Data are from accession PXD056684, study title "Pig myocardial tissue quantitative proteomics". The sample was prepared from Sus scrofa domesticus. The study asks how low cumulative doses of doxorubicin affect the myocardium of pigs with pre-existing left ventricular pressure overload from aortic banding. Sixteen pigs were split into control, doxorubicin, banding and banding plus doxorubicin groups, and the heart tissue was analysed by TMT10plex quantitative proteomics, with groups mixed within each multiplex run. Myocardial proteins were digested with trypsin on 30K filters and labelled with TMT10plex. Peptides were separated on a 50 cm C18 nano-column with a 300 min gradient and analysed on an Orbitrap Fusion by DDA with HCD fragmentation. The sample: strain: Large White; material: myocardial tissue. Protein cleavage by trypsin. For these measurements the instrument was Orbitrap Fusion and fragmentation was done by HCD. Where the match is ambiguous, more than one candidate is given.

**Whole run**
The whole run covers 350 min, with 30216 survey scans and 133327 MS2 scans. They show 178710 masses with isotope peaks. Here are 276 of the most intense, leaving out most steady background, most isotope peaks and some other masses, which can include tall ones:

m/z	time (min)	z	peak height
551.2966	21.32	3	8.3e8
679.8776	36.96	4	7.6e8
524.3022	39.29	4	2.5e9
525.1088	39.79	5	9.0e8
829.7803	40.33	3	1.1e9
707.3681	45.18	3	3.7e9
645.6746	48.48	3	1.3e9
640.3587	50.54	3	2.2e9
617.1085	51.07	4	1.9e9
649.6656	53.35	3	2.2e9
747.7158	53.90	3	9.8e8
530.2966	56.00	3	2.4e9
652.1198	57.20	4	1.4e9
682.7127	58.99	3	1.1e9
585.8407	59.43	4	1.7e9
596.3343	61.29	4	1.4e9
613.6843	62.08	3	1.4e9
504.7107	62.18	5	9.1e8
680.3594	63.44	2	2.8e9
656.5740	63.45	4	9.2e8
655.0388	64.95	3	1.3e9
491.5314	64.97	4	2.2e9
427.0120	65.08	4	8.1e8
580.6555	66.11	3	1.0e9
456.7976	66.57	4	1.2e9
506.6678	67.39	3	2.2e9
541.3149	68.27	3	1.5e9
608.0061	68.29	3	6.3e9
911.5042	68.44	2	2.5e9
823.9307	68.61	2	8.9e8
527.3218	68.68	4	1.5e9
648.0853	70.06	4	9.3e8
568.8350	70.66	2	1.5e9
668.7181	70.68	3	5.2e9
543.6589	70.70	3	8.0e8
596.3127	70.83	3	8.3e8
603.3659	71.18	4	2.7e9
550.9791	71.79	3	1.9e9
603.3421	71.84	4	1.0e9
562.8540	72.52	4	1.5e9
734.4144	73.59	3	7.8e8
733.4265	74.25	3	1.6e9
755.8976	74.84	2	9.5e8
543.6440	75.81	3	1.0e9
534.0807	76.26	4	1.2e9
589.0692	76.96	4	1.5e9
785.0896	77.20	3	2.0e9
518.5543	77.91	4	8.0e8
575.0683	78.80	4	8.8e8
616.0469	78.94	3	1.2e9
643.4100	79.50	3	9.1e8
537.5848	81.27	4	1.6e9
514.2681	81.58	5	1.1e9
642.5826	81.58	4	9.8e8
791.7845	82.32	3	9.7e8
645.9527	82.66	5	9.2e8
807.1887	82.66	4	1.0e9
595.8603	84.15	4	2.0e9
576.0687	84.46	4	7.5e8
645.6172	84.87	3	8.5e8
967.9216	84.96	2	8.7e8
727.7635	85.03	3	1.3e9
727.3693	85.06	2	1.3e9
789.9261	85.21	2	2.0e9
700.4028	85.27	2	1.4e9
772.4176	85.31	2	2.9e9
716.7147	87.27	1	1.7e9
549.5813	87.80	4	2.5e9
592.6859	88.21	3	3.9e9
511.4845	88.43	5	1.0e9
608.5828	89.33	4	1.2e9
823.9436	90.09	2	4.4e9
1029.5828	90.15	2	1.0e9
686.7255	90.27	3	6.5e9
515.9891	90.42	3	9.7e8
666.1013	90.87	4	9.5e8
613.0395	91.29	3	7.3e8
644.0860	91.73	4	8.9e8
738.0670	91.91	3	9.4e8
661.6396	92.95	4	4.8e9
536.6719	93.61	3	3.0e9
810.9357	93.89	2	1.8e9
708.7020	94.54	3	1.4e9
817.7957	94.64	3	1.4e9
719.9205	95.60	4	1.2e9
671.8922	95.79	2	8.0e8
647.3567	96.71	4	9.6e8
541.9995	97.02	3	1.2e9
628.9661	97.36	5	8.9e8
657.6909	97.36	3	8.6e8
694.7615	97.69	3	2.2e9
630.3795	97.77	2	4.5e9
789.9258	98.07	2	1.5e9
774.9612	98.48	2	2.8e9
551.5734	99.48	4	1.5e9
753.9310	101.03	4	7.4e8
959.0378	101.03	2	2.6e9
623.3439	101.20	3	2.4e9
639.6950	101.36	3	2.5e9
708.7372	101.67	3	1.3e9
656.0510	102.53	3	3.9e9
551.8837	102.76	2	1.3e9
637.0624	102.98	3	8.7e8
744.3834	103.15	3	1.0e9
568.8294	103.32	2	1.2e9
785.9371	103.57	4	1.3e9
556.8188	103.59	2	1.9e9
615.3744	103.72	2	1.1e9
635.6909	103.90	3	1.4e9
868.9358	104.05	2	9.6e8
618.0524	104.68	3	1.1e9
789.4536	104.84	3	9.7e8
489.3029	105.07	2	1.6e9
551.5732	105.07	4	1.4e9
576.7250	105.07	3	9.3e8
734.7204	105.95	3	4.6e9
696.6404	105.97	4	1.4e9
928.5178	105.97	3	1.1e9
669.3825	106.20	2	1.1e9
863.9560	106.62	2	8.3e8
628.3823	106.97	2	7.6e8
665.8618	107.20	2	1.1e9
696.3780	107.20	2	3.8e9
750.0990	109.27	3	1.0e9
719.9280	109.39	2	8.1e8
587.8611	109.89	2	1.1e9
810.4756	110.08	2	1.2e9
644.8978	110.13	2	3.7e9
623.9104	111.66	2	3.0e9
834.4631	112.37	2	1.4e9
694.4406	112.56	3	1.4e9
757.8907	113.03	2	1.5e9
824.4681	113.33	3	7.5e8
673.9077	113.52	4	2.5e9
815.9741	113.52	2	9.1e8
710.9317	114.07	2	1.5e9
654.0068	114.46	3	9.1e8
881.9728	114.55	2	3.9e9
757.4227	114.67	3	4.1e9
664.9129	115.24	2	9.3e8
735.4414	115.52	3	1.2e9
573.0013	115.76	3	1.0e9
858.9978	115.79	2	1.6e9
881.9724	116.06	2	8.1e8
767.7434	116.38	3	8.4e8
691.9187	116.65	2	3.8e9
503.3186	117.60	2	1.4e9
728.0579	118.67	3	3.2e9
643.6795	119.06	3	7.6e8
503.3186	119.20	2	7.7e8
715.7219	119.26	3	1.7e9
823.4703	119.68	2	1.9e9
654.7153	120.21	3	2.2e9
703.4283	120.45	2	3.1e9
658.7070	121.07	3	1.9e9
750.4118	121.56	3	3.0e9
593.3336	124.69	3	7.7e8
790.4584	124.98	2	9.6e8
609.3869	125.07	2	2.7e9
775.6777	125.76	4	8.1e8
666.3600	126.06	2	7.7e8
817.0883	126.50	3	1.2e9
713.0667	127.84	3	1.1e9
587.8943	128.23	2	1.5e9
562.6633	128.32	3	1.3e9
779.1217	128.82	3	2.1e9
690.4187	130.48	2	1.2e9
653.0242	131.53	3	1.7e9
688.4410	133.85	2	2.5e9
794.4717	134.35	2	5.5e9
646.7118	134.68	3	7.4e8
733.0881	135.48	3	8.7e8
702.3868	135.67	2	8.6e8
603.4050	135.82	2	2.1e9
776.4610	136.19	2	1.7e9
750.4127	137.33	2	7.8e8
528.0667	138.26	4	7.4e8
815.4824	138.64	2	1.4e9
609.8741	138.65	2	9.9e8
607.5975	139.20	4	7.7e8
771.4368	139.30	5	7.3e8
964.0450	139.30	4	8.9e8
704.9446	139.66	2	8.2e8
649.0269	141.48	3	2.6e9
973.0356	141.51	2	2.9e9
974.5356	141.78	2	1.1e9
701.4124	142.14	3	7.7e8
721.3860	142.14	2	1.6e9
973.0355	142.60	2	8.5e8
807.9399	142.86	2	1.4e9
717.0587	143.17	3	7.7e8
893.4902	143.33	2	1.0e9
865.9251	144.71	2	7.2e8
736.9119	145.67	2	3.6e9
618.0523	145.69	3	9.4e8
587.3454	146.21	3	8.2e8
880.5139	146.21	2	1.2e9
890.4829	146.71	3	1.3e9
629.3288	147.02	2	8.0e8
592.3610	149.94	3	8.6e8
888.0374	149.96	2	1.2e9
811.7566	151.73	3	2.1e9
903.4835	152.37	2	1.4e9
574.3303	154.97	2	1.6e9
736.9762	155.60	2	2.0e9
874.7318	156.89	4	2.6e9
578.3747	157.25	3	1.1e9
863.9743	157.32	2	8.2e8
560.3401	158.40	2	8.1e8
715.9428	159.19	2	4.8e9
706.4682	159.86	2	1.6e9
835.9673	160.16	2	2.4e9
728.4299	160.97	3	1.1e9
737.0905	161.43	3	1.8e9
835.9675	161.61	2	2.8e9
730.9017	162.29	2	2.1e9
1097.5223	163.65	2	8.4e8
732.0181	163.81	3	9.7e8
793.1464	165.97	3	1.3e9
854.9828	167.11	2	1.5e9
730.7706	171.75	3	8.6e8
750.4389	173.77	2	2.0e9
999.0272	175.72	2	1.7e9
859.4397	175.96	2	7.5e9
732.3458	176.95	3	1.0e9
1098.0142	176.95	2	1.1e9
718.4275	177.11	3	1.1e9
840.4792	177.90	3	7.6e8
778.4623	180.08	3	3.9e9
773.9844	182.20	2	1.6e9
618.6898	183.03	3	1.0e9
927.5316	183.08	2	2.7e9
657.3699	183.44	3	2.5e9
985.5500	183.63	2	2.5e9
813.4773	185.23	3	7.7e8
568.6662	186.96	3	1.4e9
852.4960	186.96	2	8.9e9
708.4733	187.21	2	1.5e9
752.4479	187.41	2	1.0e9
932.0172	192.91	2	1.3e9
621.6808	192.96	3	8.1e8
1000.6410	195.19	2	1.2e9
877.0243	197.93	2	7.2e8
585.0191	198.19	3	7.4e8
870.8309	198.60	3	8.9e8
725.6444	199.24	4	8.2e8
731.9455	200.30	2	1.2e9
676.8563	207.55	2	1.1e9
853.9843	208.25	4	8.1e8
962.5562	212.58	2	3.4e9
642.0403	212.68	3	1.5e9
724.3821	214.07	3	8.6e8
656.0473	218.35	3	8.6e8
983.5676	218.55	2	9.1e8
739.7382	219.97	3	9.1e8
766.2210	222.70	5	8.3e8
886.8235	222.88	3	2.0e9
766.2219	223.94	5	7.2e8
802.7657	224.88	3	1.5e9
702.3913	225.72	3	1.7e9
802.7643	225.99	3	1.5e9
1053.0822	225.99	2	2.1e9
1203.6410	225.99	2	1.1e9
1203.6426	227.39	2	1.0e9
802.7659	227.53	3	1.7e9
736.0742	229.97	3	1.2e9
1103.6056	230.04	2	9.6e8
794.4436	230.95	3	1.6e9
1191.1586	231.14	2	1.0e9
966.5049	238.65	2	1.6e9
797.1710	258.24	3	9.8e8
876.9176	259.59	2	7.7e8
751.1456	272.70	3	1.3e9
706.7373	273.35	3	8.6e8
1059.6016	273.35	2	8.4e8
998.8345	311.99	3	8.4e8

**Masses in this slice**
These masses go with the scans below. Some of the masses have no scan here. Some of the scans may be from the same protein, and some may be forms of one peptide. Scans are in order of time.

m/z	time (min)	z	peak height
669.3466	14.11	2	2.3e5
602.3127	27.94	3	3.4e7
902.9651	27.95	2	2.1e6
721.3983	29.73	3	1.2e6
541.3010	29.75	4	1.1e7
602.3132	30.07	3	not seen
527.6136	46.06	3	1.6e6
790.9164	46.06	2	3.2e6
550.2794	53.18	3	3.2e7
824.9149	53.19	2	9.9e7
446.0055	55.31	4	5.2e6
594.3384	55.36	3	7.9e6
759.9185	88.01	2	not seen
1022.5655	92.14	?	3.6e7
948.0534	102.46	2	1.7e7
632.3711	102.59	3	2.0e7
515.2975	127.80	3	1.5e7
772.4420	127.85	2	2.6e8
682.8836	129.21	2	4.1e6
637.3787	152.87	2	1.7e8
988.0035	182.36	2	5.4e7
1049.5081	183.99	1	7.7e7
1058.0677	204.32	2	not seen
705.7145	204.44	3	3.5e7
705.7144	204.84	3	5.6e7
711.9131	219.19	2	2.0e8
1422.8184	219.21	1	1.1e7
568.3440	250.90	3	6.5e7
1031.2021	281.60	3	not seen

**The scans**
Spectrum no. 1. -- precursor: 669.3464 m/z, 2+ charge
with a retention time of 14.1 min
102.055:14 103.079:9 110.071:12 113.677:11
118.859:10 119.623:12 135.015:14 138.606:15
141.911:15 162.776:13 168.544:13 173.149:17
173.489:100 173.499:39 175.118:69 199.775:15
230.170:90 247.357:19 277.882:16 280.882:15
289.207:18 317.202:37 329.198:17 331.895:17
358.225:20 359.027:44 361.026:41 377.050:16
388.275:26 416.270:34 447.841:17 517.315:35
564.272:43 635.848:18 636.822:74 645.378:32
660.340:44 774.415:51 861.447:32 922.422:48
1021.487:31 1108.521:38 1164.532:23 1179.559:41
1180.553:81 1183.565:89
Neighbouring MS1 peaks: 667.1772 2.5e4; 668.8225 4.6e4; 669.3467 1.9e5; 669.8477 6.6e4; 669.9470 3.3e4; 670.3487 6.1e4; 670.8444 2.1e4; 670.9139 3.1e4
Call: (tmt)-SVTQESSSQR (0.99)
Labelled peaks: 102.055 immonium E | 175.118 y1 | 230.170 tag ion | 289.207 a1 | 317.202 b1 | 388.275 a2 | 416.270 b2 | 517.315 b3 | 564.272 y5 | 645.378 b4 | 660.340 p-H2O++ | 774.415 b5 | 861.447 b6 | 922.422 y8 | 1021.487 y9

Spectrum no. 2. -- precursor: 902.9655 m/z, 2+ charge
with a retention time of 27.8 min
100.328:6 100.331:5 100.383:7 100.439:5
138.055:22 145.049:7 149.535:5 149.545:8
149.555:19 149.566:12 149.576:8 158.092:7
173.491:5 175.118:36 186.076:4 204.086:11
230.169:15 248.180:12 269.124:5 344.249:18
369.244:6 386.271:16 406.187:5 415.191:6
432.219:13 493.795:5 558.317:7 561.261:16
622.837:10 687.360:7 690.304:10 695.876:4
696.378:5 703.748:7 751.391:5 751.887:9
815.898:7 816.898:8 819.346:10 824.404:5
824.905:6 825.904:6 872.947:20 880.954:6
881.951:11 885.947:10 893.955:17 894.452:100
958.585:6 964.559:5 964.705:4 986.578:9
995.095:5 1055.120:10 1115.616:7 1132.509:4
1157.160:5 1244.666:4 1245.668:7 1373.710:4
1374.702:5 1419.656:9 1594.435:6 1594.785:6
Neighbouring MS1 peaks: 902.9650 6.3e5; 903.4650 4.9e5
Call: (tmt)-RVSTALEEEEQER (0.99)
Labelled peaks: 158.092 y1-NH3 | 175.118 y1 | 230.169 tag ion | 386.271 b1 | 415.191 y3-NH3 | 432.219 y3 | 493.795 b7++ | 558.317 b8++ | 561.261 y4 | 622.837 b9++ | 687.360 b10++ | 690.304 y5 | 751.391 b11++ | 819.346 y6 | 893.955 p-H2O++ | 894.452 p-NH3++ | 958.585 a7 | 986.578 b7 | 1115.616 b8 | 1132.509 y9 | 1244.666 b9 | 1245.668 b9 isotope | 1373.710 b10 | 1374.702 b10 isotope | 1419.656 y12

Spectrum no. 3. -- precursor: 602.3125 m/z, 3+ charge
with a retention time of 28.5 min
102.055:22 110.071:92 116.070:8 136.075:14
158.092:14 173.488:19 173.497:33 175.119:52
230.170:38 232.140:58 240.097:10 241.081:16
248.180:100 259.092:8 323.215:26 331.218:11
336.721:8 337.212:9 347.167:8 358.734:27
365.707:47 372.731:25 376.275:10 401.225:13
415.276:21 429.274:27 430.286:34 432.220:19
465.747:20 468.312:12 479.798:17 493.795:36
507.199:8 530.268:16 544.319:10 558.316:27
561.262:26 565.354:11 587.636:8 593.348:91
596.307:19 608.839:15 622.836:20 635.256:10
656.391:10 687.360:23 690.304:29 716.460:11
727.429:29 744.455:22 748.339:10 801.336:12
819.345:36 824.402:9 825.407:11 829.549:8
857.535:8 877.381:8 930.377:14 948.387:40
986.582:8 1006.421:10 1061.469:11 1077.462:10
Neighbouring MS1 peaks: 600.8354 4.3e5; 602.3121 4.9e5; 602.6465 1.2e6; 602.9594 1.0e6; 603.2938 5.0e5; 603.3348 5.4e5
Same neutral mass as scan 2, at another charge. The peaks in common include that scan's b8++, b9++, b10++, y1, y3, y4, y5 and y6.
Call: (tmt)-RVSTALEEEEQER (0.99)
Labelled peaks: 102.055 immonium E | 158.092 y1-NH3 | 175.119 y1 | 230.170 tag ion | 337.212 b4++ | 372.731 b5++ | 429.274 b6++ | 432.220 y3 | 468.312 b2-NH3 | 493.795 b7++ | 558.316 b8++ | 561.262 y4 | 596.307 p-H2O+++ | 622.836 b9++ | 656.391 b4-NH3 | 687.360 b10++ | 690.304 y5 | 716.460 a5 | 727.429 b5-NH3 | 744.455 b5 | 801.336 y6-H2O | 819.345 y6 | 829.549 a6 | 857.535 b6 | 930.377 y7-H2O | 948.387 y7 | 986.582 b7 | 1061.469 y8

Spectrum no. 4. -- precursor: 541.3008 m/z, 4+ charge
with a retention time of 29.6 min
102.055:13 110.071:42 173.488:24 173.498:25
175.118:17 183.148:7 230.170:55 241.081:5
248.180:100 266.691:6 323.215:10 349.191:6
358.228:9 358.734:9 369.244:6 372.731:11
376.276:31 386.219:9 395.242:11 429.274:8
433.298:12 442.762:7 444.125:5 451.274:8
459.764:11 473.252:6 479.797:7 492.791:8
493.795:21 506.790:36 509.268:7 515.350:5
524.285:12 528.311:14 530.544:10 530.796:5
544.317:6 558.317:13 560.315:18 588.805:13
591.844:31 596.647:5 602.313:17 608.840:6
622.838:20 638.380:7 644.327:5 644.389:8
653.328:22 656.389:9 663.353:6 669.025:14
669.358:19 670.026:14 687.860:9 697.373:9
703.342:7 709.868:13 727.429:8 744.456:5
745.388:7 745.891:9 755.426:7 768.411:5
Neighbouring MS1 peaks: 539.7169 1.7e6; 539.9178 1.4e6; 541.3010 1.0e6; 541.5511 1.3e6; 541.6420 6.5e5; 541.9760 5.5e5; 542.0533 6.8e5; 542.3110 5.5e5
Relative to scan 2, the neutral mass is about 357.26 Da heavier. The peaks in common include scan 2's b7++, b8++ and b9++.
Call: (tmt)-RVSTALEEEEQERK(tmt) (0.99)
Labelled peaks: 102.055 immonium E | 230.170 tag ion | 266.691 y2++ | 372.731 b5++ | 376.276 y1 | 395.242 y4++ | 429.274 b6++ | 459.764 y5++ | 493.795 b7++ | 515.350 y2-NH3 | 524.285 y6++ | 558.317 b8++ | 588.805 y7++ | 622.838 b9++ | 644.327 y8-H2O++ | 644.389 y3-NH3 | 653.328 y8++ | 656.389 b4-NH3 | 709.868 y9++ | 727.429 b5-NH3 | 744.456 b5 | 745.388 y10++ | 745.891 y10++ isotope

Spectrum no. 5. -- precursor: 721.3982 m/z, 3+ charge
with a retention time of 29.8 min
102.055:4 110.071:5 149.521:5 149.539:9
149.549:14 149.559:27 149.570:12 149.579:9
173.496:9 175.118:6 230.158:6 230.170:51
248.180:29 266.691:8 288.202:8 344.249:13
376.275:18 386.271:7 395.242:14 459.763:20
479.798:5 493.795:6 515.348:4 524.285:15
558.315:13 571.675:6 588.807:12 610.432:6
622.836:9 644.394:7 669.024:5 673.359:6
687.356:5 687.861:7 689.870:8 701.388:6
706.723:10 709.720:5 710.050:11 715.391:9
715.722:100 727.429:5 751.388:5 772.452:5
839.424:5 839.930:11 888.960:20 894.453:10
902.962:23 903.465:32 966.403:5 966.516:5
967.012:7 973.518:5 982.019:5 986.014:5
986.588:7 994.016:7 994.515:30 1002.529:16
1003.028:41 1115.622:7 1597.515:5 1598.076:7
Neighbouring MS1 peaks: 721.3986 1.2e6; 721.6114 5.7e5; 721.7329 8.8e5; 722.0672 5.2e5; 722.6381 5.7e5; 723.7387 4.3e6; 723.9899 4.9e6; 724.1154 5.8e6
Same neutral mass as scan 4, at another charge and at about the same time. Shared peaks include that scan's b8++, b9++, y1, y2++, y4++, y5++, y6++ and y7++.
Call: (tmt)-RVSTALEEEEQERK(tmt) (0.99)
Labelled peaks: 102.055 immonium E | 230.170 tag ion | 266.691 y2++ | 376.275 y1 | 386.271 b1 | 395.242 y4++ | 459.763 y5++ | 493.795 b7++ | 515.348 y2-NH3 | 524.285 y6++ | 558.315 b8++ | 588.807 y7++ | 622.836 b9++ | 644.394 y3-NH3 | 687.356 b10++ | 687.861 b10++ isotope | 715.391 p-H2O+++ | 715.722 p-NH3+++ | 727.429 b5-NH3 | 751.388 b11++ | 772.452 y4-NH3 | 839.424 y12++ | 888.960 y13++ | 986.588 b7 | 1115.622 b8

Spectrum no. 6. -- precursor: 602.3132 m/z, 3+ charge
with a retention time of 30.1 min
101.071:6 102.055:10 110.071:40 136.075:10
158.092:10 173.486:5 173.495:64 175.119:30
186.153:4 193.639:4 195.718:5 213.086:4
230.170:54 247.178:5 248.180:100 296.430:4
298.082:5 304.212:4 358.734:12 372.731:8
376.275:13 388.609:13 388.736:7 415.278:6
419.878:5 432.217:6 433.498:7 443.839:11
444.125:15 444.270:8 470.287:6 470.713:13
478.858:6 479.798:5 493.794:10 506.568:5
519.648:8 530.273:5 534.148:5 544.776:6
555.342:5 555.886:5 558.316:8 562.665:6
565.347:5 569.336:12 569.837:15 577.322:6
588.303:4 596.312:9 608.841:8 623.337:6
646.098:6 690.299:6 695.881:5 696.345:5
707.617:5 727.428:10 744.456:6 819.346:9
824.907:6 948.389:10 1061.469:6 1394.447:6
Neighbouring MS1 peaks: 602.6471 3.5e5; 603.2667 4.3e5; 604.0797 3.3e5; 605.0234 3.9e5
The same neutral mass as scan 2, at another charge, but 2 min later. The peaks in common include that scan's b7++, b8++, y1, y3, y5 and y6.
Call: (tmt)-RVSTALEEEEQER (0.99)
Labelled peaks: 101.071 immonium Q | 102.055 immonium E | 158.092 y1-NH3 | 175.119 y1 | 193.639 b1++ | 230.170 tag ion | 372.731 b5++ | 432.217 y3 | 493.794 b7++ | 555.342 b3-NH3 | 558.316 b8++ | 596.312 p-H2O+++ | 690.299 y5 | 727.428 b5-NH3 | 744.456 b5 | 819.346 y6 | 948.389 y7 | 1061.469 y8

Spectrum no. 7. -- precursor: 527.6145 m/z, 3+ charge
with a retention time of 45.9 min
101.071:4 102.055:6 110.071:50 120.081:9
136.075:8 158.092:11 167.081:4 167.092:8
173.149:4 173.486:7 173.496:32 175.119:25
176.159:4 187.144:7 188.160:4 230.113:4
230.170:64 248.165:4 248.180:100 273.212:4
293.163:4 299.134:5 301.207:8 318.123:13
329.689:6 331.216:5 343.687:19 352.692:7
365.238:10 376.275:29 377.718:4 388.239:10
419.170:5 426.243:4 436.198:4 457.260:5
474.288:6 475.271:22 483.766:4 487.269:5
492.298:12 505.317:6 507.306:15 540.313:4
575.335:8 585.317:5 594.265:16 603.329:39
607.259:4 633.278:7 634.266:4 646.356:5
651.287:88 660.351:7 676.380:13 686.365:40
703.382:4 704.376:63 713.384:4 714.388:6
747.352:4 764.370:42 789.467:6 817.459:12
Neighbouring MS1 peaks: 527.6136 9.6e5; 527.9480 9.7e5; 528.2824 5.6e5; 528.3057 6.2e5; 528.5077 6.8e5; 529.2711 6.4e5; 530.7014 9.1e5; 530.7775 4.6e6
Call: (tmt)-ASSQTLLGGTTC(cam)R (0.99)
Labelled peaks: 101.071 immonium Q | 158.092 y1-NH3 | 175.119 y1 | 230.113 QT internal | 230.170 tag ion | 273.212 a1 | 301.207 b1 | 318.123 y2-NH3 | 388.239 b2 | 419.170 y3-NH3 | 436.198 y3 | 457.260 b3-H2O | 475.271 b3 | 575.335 a4 | 585.317 b4-H2O | 594.265 y5 | 603.329 b4 | 633.278 y6-H2O | 634.266 y6-NH3 | 651.287 y6 | 676.380 a5 | 686.365 b5-H2O | 704.376 b5 | 764.370 y7 | 789.467 a6 | 817.459 b6

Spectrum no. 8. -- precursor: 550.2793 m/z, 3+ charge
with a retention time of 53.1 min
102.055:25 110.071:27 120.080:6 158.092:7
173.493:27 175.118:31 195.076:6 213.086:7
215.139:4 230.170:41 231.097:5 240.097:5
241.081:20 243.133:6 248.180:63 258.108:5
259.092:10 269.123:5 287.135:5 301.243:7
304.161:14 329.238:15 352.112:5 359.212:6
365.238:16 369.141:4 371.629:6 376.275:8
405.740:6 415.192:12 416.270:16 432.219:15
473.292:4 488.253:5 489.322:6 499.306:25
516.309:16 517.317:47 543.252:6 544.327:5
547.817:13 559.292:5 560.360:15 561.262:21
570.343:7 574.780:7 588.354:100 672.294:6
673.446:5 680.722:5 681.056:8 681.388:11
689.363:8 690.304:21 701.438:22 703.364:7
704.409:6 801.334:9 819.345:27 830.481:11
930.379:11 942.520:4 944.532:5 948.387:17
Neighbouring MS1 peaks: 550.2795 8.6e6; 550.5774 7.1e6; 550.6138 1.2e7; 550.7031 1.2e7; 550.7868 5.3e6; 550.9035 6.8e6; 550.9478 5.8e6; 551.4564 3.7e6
Against scan 3, the neutral mass is about 156.10 Da lighter. The peaks in common include scan 3's y1, y3, y4, y5, y6 and y7. Shifted by that mass: that scan's b5 to 588.354 (b4 here), b6 to 701.438 (b5 here), b7 to 830.481 (b6 here).
Call: (tmt)-VSTALEEEEQER (0.99)
Labelled peaks: 102.055 immonium E | 158.092 y1-NH3 | 175.118 y1 | 215.139 LE-CO internal | 230.170 tag ion | 231.097 EE-CO internal | 240.097 EQ-H2O internal | 241.081 EE-H2O internal | 243.133 LE internal | 258.108 EQ internal | 259.092 EE internal | 287.135 y2-NH3 | 301.243 a1 | 304.161 y2 | 329.238 b1 | 415.192 y3-NH3 | 416.270 b2 | 432.219 y3 | 489.322 a3 | 499.306 b3-H2O | 517.317 b3 | 543.252 y4-H2O | 560.360 a4 | 561.262 y4 | 570.343 b4-H2O | 588.354 b4 | 672.294 y5-H2O | 673.446 a5 | 690.304 y5 | 701.438 b5 | 801.334 y6-H2O | 819.345 y6 | 830.481 b6 | 930.379 y7-H2O | 948.387 y7

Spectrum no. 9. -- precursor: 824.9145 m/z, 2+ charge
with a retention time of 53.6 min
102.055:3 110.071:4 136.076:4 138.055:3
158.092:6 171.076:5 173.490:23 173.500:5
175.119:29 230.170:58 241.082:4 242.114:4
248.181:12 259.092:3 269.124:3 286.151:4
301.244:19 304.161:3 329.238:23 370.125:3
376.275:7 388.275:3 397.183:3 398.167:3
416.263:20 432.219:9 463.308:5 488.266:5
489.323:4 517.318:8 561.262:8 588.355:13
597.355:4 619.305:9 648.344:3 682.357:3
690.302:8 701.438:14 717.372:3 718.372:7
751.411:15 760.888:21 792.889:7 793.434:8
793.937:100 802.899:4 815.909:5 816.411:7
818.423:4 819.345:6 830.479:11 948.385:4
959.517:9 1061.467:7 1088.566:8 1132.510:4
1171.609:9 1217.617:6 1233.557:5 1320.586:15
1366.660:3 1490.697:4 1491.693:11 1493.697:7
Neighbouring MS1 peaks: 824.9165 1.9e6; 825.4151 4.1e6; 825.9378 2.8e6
The same neutral mass as scan 8, in a different charge state. The peaks in common include scan 8's b6, y1, y2, y3, y4, y5, y6 and y7.
Call: (tmt)-VSTALEEEEQER (0.99)
Labelled peaks: 102.055 immonium E | 158.092 y1-NH3 | 175.119 y1 | 230.170 tag ion | 241.082 EE-H2O internal | 259.092 EE internal | 286.151 y2-H2O | 301.244 a1 | 304.161 y2 | 329.238 b1 | 388.275 a2 | 432.219 y3 | 489.323 a3 | 517.318 b3 | 561.262 y4 | 588.355 b4 | 690.302 y5 | 701.438 b5 | 815.909 p-H2O++ | 816.411 p-H2O++ isotope | 819.345 y6 | 830.479 b6 | 948.385 y7 | 959.517 b7 | 1061.467 y8 | 1088.566 b8 | 1132.510 y9 | 1217.617 b9 | 1233.557 y10 | 1320.586 y11

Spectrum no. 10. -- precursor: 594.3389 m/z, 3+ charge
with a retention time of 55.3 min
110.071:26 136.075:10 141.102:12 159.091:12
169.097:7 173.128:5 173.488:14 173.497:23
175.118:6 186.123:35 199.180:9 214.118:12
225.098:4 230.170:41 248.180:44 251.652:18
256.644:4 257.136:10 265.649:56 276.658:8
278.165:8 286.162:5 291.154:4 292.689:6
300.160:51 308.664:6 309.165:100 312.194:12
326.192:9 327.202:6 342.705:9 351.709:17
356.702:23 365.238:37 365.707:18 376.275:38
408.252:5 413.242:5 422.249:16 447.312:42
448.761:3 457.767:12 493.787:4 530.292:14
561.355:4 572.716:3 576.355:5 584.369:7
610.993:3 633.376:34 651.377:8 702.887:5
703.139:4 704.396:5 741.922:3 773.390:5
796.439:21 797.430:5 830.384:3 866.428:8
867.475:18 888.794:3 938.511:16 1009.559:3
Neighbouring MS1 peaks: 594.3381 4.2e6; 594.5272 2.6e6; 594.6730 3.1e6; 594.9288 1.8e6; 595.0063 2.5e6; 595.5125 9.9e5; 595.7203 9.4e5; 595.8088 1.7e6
Call: (tmt)-YHSLLAAYGEAK(tmt) (0.99)
Labelled peaks: 110.071 immonium H | 136.075 immonium Y | 225.098 HS internal | 230.170 tag ion | 256.644 b2-H2O++ | 265.649 b2++ | 300.160 b3-H2O++ | 309.165 b3++ | 356.702 b4-H2O++ | 365.238 a1 | 365.707 b4++ | 376.275 y1 | 413.242 b5-H2O++ | 422.249 b5++ | 447.312 y2 | 448.761 b6-H2O++ | 457.767 b6++ | 530.292 b2 | 576.355 y3 | 633.376 y4 | 796.439 y5 | 867.475 y6 | 938.511 y7

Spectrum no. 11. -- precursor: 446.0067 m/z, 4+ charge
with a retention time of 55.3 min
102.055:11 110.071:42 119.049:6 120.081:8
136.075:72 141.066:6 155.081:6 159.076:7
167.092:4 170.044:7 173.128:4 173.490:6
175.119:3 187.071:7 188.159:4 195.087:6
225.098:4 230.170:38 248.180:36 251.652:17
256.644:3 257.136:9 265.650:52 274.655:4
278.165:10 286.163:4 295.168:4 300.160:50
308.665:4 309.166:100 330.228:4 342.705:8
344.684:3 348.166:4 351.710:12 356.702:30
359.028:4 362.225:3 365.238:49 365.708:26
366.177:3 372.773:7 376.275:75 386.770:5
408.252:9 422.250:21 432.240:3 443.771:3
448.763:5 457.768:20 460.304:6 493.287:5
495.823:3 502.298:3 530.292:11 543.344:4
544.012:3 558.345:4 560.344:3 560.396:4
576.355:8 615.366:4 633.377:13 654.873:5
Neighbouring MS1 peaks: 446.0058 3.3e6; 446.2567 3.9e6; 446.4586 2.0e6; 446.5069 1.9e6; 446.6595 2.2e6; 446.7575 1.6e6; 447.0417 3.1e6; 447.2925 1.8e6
The same neutral mass as scan 10, at another charge and at about the same time. The peaks in common include that scan's b2++, b3++, b4++, b5++, b6++, y1, y3 and y4.
Call: (tmt)-YHSLLAAYGEAK(tmt) (0.99)
Labelled peaks: 102.055 immonium E | 110.071 immonium H | 136.075 immonium Y | 159.076 GE-CO internal | 187.071 GE internal | 225.098 HS internal | 230.170 tag ion | 256.644 b2-H2O++ | 265.650 b2++ | 300.160 b3-H2O++ | 309.166 b3++ | 356.702 b4-H2O++ | 365.238 a1 | 365.708 b4++ | 376.275 y1 | 422.250 b5++ | 448.763 b6-H2O++ | 457.768 b6++ | 493.287 b7++ | 502.298 a2 | 530.292 b2 | 558.345 y3-H2O | 576.355 y3 | 615.366 y4-H2O | 633.377 y4

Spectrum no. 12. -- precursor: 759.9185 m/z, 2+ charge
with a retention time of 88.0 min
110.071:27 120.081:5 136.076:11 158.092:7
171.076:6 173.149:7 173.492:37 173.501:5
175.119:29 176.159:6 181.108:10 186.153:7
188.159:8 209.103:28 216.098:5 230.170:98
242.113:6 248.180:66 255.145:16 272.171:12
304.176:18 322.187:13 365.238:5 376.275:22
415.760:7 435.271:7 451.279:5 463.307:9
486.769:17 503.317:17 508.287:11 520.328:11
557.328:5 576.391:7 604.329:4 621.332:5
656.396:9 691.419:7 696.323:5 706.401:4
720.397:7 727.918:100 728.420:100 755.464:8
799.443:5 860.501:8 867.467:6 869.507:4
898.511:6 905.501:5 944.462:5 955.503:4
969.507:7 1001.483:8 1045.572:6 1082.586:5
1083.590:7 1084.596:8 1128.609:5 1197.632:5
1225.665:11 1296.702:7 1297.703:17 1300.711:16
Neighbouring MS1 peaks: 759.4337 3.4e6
Call: (tmt)-PM(ox)FVVNTNVPR (0.90)
Labelled peaks: 120.081 immonium F | 158.092 y1-NH3 | 175.119 y1 | 230.170 tag ion | 255.145 y2-NH3 | 272.171 y2 | 557.328 b3-CH4SO | 621.332 b3 | 656.396 b4-CH4SO | 720.397 b4 | 727.918 p-CH4SO++ | 728.420 p-CH4SO++ isotope | 755.464 b5-CH4SO | 799.443 y7 | 869.507 b6-CH4SO | 898.511 y8 | 1045.572 y9 | 1084.596 b8-CH4SO | 1128.609 y10-CH4SO

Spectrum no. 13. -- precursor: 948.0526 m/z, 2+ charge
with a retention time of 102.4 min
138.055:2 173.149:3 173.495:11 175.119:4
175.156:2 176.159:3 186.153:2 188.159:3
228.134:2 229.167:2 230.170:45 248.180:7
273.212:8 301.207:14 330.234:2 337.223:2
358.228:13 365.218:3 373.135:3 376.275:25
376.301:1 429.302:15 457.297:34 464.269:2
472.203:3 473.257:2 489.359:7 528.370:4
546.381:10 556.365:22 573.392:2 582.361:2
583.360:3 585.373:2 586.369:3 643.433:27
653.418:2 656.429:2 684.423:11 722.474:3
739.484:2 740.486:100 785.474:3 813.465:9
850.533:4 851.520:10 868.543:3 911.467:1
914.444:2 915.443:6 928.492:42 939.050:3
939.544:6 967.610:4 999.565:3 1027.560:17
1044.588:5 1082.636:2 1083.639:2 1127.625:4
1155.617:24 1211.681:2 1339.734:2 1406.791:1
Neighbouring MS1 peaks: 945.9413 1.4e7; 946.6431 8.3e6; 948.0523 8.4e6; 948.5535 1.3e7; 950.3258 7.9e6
Call: (tmt)-AGVVQEDVQPPGLK(tmt) (0.99)
Labelled peaks: 228.134 VQ internal | 230.170 tag ion | 273.212 a1 | 301.207 b1 | 330.234 a2 | 358.228 b2 | 365.218 PPGL internal | 373.135 QED internal | 376.275 y1 | 429.302 a3 | 457.297 b3 | 472.203 VQED internal | 489.359 y2 | 528.370 y3-H2O | 546.381 y3 | 556.365 b4 | 643.433 y4 | 656.429 a5 | 684.423 b5 | 740.486 y5 | 785.474 a6 | 813.465 b6 | 851.520 y6-NH3 | 868.543 y6 | 911.467 b7-NH3 | 928.492 b7 | 939.050 p-H2O++ | 939.544 p-NH3++ | 967.610 y7 | 999.565 a8 | 1027.560 b8 | 1082.636 y8 | 1127.625 a9 | 1155.617 b9 | 1211.681 y9 | 1339.734 y10

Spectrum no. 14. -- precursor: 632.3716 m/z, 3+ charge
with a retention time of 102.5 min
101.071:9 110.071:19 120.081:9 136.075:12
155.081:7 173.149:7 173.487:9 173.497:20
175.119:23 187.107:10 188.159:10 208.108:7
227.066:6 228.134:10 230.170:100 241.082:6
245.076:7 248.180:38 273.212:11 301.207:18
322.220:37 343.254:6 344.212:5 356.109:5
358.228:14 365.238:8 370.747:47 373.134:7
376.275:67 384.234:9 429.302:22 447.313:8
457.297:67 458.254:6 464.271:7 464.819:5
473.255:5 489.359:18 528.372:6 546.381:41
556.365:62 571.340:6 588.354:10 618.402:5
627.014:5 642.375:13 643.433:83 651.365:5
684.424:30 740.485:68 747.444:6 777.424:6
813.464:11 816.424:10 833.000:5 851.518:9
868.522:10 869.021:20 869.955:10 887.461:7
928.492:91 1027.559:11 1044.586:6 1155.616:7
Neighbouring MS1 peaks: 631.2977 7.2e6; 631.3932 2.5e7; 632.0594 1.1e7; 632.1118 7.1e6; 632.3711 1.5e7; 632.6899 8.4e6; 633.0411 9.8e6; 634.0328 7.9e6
Same neutral mass as scan 13, in a different charge state and at about the same time. Shared peaks include scan 13's b7, b8, b9, y1, y2, y3, y4 and y5.
Call: (tmt)-AGVVQEDVQPPGLK(tmt) (0.99)
Labelled peaks: 101.071 immonium Q | 155.081 PG internal | 227.066 ED-H2O internal | 228.134 VQ internal | 230.170 tag ion | 245.076 ED internal | 273.212 a1 | 301.207 b1 | 322.220 y4++ | 358.228 b2 | 370.747 y5++ | 373.134 QED internal | 376.275 y1 | 429.302 a3 | 457.297 b3 | 489.359 y2 | 528.372 y3-H2O | 546.381 y3 | 556.365 b4 | 643.433 y4 | 684.424 b5 | 740.485 y5 | 813.464 b6 | 851.518 y6-NH3 | 928.492 b7 | 1027.559 b8 | 1155.616 b9

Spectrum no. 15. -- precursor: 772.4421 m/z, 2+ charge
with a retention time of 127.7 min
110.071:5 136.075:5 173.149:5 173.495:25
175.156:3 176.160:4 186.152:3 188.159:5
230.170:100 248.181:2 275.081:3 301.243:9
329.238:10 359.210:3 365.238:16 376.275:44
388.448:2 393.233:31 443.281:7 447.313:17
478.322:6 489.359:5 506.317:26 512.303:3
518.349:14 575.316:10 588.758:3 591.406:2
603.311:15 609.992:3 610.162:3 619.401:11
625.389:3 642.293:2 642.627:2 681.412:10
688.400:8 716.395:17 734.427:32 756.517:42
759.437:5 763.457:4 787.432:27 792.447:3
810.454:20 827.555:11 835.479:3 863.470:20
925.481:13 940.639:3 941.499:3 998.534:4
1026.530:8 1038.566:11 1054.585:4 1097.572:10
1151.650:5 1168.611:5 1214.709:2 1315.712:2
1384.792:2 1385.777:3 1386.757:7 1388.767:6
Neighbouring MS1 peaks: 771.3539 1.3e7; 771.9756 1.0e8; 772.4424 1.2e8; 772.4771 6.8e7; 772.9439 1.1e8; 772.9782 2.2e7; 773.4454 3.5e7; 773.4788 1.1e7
Call: (tmt)-YLLDEYAAK(tmt) (0.99)
Labelled peaks: 136.075 immonium Y | 230.170 tag ion | 365.238 a1 | 376.275 y1 | 393.233 b1 | 447.313 y2 | 478.322 a2 | 506.317 b2 | 518.349 y3 | 591.406 a3 | 619.401 b3 | 681.412 y4 | 734.427 b4 | 792.447 y5-H2O | 810.454 y5 | 835.479 a5 | 863.470 b5 | 925.481 y6 | 998.534 a6 | 1026.530 b6 | 1038.566 y7 | 1097.572 b7 | 1151.650 y8 | 1168.611 b8
Likely interfering peptide: (tmt)-VNC(cam)LAPGLIK(tmt)/2 at m/z 771.98, with 443.281 b2 | 489.359 y2 | 603.311 b3 | 716.395 b4 | 756.517 y5 | 787.432 b5 | 827.555 y6 | 940.639 y7 | 1054.585 b8 | 1214.709 y9

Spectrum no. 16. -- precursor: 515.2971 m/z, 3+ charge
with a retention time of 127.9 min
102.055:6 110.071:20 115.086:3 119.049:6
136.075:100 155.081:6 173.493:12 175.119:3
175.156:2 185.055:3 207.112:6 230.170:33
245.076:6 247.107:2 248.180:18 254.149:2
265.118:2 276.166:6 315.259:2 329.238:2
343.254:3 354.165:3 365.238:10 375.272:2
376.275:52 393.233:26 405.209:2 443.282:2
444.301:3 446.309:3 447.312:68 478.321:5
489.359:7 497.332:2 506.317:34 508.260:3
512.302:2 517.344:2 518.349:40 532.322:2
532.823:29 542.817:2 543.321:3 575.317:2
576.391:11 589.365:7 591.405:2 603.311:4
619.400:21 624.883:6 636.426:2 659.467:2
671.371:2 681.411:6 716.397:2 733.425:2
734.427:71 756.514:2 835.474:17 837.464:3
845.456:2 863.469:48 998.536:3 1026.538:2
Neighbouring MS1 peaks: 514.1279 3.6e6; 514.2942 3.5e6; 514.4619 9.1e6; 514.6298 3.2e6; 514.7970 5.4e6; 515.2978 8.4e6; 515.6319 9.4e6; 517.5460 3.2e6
Same neutral mass as scan 15, in a different charge state and at about the same time. Recurring here: that scan's b3, b4, b5, b6, y1, y2, y3 and y4.
Call: (tmt)-YLLDEYAAK(tmt) (0.99)
Labelled peaks: 102.055 immonium E | 136.075 immonium Y | 230.170 tag ion | 245.076 DE internal | 365.238 a1 | 376.275 y1 | 393.233 b1 | 447.312 y2 | 478.321 a2 | 506.317 b2 | 518.349 y3 | 591.405 a3 | 619.400 b3 | 681.411 y4 | 734.427 b4 | 835.474 a5 | 845.456 b5-H2O | 863.469 b5 | 998.536 a6 | 1026.538 b6
Likely interfering peptide: (tmt)-VNC(cam)LAPGLIK(tmt)/3 at m/z 514.99, with 443.282 b2 | 489.359 y2 | 603.311 b3 | 659.467 y4 | 716.397 b4 | 756.514 y5

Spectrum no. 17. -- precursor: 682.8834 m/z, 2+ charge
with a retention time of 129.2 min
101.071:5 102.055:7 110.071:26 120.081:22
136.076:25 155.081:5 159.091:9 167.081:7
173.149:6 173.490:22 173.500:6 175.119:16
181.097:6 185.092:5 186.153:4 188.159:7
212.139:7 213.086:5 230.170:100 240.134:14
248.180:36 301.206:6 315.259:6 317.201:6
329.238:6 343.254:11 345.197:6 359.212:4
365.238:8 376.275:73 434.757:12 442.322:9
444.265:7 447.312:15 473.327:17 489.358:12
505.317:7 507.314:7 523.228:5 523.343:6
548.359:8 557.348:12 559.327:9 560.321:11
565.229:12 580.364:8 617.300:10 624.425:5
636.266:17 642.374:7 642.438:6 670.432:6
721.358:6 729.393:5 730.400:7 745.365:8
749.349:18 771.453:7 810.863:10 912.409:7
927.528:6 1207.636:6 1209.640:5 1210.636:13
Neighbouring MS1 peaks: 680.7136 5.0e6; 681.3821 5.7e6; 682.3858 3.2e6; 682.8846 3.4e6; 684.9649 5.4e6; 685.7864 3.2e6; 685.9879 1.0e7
Call: (tmt)-SSFSFGFK(tmt) (0.75); or something else (0.25)
Labelled peaks: 120.081 immonium F | 230.170 tag ion | 317.201 b1 | 376.275 y1 | 523.343 y2 | 580.364 y3

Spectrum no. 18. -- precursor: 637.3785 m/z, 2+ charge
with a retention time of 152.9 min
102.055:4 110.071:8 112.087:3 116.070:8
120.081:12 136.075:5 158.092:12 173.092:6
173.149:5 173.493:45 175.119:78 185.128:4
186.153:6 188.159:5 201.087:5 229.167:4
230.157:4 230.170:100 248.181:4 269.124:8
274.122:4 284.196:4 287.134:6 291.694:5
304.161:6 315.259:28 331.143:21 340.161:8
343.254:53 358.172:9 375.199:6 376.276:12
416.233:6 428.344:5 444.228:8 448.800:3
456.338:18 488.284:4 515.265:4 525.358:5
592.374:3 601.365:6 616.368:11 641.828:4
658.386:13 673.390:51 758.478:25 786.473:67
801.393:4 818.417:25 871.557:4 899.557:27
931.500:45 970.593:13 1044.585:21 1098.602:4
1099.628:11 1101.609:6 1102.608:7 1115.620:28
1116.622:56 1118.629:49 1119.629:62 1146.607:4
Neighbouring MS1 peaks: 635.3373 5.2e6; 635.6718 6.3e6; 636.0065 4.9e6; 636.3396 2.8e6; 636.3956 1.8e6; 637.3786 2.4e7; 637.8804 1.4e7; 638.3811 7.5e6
Call: (tmt)-LLC(cam)GLLAER (0.99)
Labelled peaks: 102.055 immonium E | 112.087 immonium R-NH3 | 158.092 y1-NH3 | 173.092 AE-CO internal | 175.119 y1 | 185.128 LA internal | 201.087 AE internal | 230.170 tag ion | 274.122 LC(cam) internal | 284.196 GLL internal | 287.134 y2-NH3 | 304.161 y2 | 315.259 a1 | 331.143 LC(cam)G internal | 343.254 b1 | 358.172 y3-NH3 | 375.199 y3 | 428.344 a2 | 444.228 LC(cam)GL internal | 456.338 b2 | 488.284 y4 | 601.365 y5 | 616.368 b3 | 658.386 y6 | 673.390 b4 | 758.478 a5 | 786.473 b5 | 801.393 y7-NH3 | 818.417 y7 | 871.557 a6 | 899.557 b6 | 931.500 y8 | 970.593 b7 | 1099.628 b8

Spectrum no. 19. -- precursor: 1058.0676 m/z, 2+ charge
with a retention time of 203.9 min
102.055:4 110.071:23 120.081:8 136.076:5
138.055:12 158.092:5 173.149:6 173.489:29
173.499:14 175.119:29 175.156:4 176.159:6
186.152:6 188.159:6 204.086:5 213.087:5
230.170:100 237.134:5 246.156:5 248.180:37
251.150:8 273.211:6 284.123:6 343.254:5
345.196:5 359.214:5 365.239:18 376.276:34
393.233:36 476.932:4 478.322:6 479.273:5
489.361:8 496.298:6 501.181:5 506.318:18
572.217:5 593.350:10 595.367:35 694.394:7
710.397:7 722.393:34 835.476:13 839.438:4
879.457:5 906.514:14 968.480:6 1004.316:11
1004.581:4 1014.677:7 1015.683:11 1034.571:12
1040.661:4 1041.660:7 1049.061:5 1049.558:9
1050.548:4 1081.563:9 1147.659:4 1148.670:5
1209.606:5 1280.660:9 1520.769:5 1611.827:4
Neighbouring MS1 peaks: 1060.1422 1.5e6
Call: (tmt)-YLSELAQLEEDVHLAR (0.99)
Labelled peaks: 102.055 immonium E | 110.071 immonium H | 136.076 immonium Y | 158.092 y1-NH3 | 175.119 y1 | 230.170 tag ion | 237.134 VH internal | 246.156 y2 | 251.150 HL internal | 365.239 a1 | 393.233 b1 | 478.322 a2 | 479.273 y4-NH3 | 496.298 y4 | 506.318 b2 | 593.350 b3 | 595.367 y5 | 694.394 a4 | 710.397 y6 | 722.393 b4 | 835.476 b5 | 839.438 y7 | 906.514 b6 | 968.480 y8 | 1034.571 b7 | 1049.061 p-H2O++ | 1049.558 p-NH3++ | 1081.563 y9 | 1147.659 b8 | 1148.670 b8 isotope | 1280.660 y11 | 1520.769 b11

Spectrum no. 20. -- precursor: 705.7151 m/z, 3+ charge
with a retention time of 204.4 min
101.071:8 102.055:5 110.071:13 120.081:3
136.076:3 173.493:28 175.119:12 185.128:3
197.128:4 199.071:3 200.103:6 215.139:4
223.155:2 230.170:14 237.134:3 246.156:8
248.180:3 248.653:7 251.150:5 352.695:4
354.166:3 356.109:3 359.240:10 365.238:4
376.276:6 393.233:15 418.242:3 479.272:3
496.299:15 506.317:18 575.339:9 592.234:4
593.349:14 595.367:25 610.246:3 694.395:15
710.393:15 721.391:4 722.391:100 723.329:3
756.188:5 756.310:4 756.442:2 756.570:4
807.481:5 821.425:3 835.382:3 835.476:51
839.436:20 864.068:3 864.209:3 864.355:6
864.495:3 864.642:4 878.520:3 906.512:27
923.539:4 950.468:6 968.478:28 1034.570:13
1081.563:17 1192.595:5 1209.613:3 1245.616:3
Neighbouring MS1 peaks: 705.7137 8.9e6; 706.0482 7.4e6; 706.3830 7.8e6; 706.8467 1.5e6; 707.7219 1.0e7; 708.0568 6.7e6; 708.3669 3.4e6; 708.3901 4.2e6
Same neutral mass as scan 19, at another charge. Shared peaks include that scan's y1, y2, y4, y5, y6, y7, y8 and y9.
Call: (tmt)-YLSELAQLEEDVHLAR (0.99)
Labelled peaks: 101.071 immonium Q | 102.055 immonium E | 110.071 immonium H | 136.076 immonium Y | 175.119 y1 | 185.128 LA internal | 200.103 AQ internal | 223.155 HL-CO internal | 230.170 tag ion | 237.134 VH internal | 246.156 y2 | 248.653 y4++ | 251.150 HL internal | 359.240 y3 | 365.238 a1 | 393.233 b1 | 479.272 y4-NH3 | 496.299 y4 | 506.317 b2 | 575.339 b3-H2O | 593.349 b3 | 595.367 y5 | 694.395 a4 | 710.393 y6 | 722.391 b4 | 807.481 a5 | 821.425 y7-H2O | 835.476 b5 | 839.436 y7 | 878.520 a6 | 906.512 b6 | 950.468 y8-H2O | 968.478 y8 | 1034.570 b7 | 1081.563 y9 | 1192.595 y10-NH3 | 1209.613 y10

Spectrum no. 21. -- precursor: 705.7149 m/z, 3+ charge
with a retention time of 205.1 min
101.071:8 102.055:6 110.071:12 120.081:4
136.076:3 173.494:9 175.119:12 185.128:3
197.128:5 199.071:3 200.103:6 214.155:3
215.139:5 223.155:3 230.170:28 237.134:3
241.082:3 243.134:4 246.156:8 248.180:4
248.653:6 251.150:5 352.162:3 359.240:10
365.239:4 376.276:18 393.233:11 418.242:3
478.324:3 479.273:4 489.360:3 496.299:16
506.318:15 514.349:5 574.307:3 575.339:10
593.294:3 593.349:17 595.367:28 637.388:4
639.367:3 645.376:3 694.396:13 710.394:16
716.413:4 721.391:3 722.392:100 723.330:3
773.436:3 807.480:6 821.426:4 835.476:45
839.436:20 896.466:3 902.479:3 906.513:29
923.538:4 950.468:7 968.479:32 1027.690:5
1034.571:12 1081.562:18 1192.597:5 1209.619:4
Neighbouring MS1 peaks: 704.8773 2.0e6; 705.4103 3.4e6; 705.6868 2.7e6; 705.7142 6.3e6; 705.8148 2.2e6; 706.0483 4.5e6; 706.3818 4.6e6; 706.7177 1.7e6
Same precursor as scan 20. Shared peaks include scan 20's y4, y4++, y5, y6, y7, y8, y9 and y10.
Call: (tmt)-YLSELAQLEEDVHLAR (0.99)
Labelled peaks: 101.071 immonium Q | 102.055 immonium E | 110.071 immonium H | 136.076 immonium Y | 175.119 y1 | 185.128 LA internal | 200.103 AQ internal | 215.139 EL-CO internal | 223.155 HL-CO internal | 230.170 tag ion | 237.134 VH internal | 243.134 EL internal | 246.156 y2 | 248.653 y4++ | 251.150 HL internal | 352.162 DVH internal | 359.240 y3 | 365.239 a1 | 393.233 b1 | 478.324 a2 | 479.273 y4-NH3 | 496.299 y4 | 506.318 b2 | 575.339 b3-H2O | 593.349 b3 | 595.367 y5 | 694.396 a4 | 710.394 y6 | 722.392 b4 | 807.480 a5 | 821.426 y7-H2O | 835.476 b5 | 839.436 y7 | 906.513 b6 | 950.468 y8-H2O | 968.479 y8 | 1034.571 b7 | 1081.562 y9 | 1192.597 y10-NH3 | 1209.619 y10
Likely interfering peptide: (tmt)-LTNSAGEATETLNIIVLDK(tmt)PGPPTGPVK(tmt)/5 at m/z 704.81, with 376.276 y1 | 645.376 b4 | 716.413 b5 | 773.436 b6 | 902.479 b7

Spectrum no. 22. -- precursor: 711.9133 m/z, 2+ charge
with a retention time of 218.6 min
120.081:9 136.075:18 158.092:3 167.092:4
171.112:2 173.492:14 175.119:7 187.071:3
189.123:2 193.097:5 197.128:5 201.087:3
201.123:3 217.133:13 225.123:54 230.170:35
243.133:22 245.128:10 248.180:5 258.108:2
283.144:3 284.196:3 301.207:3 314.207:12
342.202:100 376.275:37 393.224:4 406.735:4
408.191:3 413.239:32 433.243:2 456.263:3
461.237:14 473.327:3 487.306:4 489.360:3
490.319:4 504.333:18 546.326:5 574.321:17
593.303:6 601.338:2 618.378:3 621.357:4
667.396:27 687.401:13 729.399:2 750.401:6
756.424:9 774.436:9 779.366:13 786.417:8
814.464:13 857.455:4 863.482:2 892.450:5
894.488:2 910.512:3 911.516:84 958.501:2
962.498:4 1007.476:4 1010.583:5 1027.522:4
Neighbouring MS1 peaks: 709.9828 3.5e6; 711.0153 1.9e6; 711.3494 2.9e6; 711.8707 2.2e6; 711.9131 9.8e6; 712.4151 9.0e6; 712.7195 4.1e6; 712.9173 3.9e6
Call: (ac)-SLVAVPFYQK(tmt) (0.99)
Labelled peaks: 120.081 immonium F | 136.075 immonium Y | 171.112 VA internal | 197.128 VP internal | 217.133 PF-CO internal | 225.123 b2-H2O | 230.170 tag ion | 243.133 b2 | 245.128 PF internal | 284.196 LVA internal | 314.207 a3 | 342.202 b3 | 376.275 y1 | 408.191 PFY internal | 413.239 b4 | 456.263 y5++ | 487.306 y2-NH3 | 504.333 y2 | 667.396 y3 | 756.424 b7 | 814.464 y4 | 894.488 y5-NH3 | 911.516 y5 | 1010.583 y6
Likely interfering peptide: (tmt)-AC(cam)LISMGYDLGEAEFAR/3 at m/z 711.35, with 175.119 y1 | 393.224 y3 | 461.237 b2 | 574.321 b3 | 593.303 y5 | 687.401 b4 | 774.436 b5 | 779.366 y7 | 892.450 y8 | 962.498 b7 | 1007.476 y9

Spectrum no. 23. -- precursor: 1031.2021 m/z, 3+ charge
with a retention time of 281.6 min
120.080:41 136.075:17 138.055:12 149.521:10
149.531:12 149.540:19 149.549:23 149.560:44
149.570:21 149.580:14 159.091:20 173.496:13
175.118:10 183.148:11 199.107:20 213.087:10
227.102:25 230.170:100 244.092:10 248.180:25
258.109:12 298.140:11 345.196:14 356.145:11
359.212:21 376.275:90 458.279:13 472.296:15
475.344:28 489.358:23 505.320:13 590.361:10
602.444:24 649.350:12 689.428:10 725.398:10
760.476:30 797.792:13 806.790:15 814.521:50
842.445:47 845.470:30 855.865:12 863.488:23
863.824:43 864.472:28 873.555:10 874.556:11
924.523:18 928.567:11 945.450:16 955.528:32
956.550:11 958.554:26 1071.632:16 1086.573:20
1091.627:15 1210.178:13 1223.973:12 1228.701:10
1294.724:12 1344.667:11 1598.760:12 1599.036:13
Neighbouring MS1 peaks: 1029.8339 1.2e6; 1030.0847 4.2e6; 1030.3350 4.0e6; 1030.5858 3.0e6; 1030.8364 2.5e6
Call: (tmt)-DLPTADLMQEWGDAVQYNPDIIK(tmt) as its M+1 isotope (0.95)
Labelled peaks: 136.075 immonium Y | 159.091 immonium W | 230.170 tag ion | 244.092 GDA internal | 345.196 b1 | 376.275 y1 | 458.279 b2 | 489.358 y2 | 602.444 y3 | 814.521 y5 | 842.445 b6 | 928.567 y6 | 955.528 b7 | 1086.573 b8 | 1091.627 y7

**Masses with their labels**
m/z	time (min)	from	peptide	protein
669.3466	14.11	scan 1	(tmt)-SVTQESSSQR	MYOM2
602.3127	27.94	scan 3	(tmt)-RVSTALEEEEQER	MYOM2
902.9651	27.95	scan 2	(tmt)-RVSTALEEEEQER	MYOM2
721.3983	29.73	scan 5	(tmt)-RVSTALEEEEQERK(tmt)	MYOM2
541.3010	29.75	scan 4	(tmt)-RVSTALEEEEQERK(tmt)	MYOM2
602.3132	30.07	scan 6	(tmt)-RVSTALEEEEQER	MYOM2
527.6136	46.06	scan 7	(tmt)-ASSQTLLGGTTC(cam)R	MYOM2
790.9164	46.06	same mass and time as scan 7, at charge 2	(tmt)-ASSQTLLGGTTC(cam)R	MYOM2
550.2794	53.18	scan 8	(tmt)-VSTALEEEEQER	MYOM2
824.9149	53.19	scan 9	(tmt)-VSTALEEEEQER	MYOM2
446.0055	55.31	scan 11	(tmt)-YHSLLAAYGEAK(tmt)	MYOM2
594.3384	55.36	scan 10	(tmt)-YHSLLAAYGEAK(tmt)	MYOM2
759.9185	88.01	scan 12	(tmt)-PM(ox)FVVNTNVPR	MIF
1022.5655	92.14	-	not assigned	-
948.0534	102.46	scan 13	(tmt)-AGVVQEDVQPPGLK(tmt)	SMIM20
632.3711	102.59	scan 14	(tmt)-AGVVQEDVQPPGLK(tmt)	SMIM20
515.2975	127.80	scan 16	(tmt)-YLLDEYAAK(tmt)	MYOM2
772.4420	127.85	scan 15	(tmt)-YLLDEYAAK(tmt)	MYOM2
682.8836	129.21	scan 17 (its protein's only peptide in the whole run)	(tmt)-SSFSFGFK(tmt) (uncertain)	C8B, if the peptide is right (rests on one peptide)
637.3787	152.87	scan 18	(tmt)-LLC(cam)GLLAER	MIF
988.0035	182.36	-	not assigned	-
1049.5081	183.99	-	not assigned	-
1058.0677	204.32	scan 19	(tmt)-YLSELAQLEEDVHLAR	MYOM2
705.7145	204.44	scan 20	(tmt)-YLSELAQLEEDVHLAR	MYOM2
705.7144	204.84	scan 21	(tmt)-YLSELAQLEEDVHLAR	MYOM2
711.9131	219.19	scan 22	(ac)-SLVAVPFYQK(tmt)	MYOM2
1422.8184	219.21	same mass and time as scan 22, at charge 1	(ac)-SLVAVPFYQK(tmt)	MYOM2
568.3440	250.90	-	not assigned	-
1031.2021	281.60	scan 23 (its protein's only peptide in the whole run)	(tmt)-DLPTADLMQEWGDAVQYNPDIIK(tmt) as its M+1 isotope	C8B (rests on one peptide)

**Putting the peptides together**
- Scans 1, 2, 3, 4, 5, 6, 7, 8, 9, 10, 11, 15, 16, 19, 20, 21 and 22: 9 peptides of Myomesin 2 (MYOM2, A0A8D1E6J6). These scans cover residues 9-18, 34-42, 54-63, 70-82, 87-100, 103-114 and 118-133 of its 1484 residues.
- Scans 12 and 18: 2 peptides of Macrophage migration inhibitory factor (MIF, P80928). These scans cover residues 2-12 and 79-87 of its 115 residues.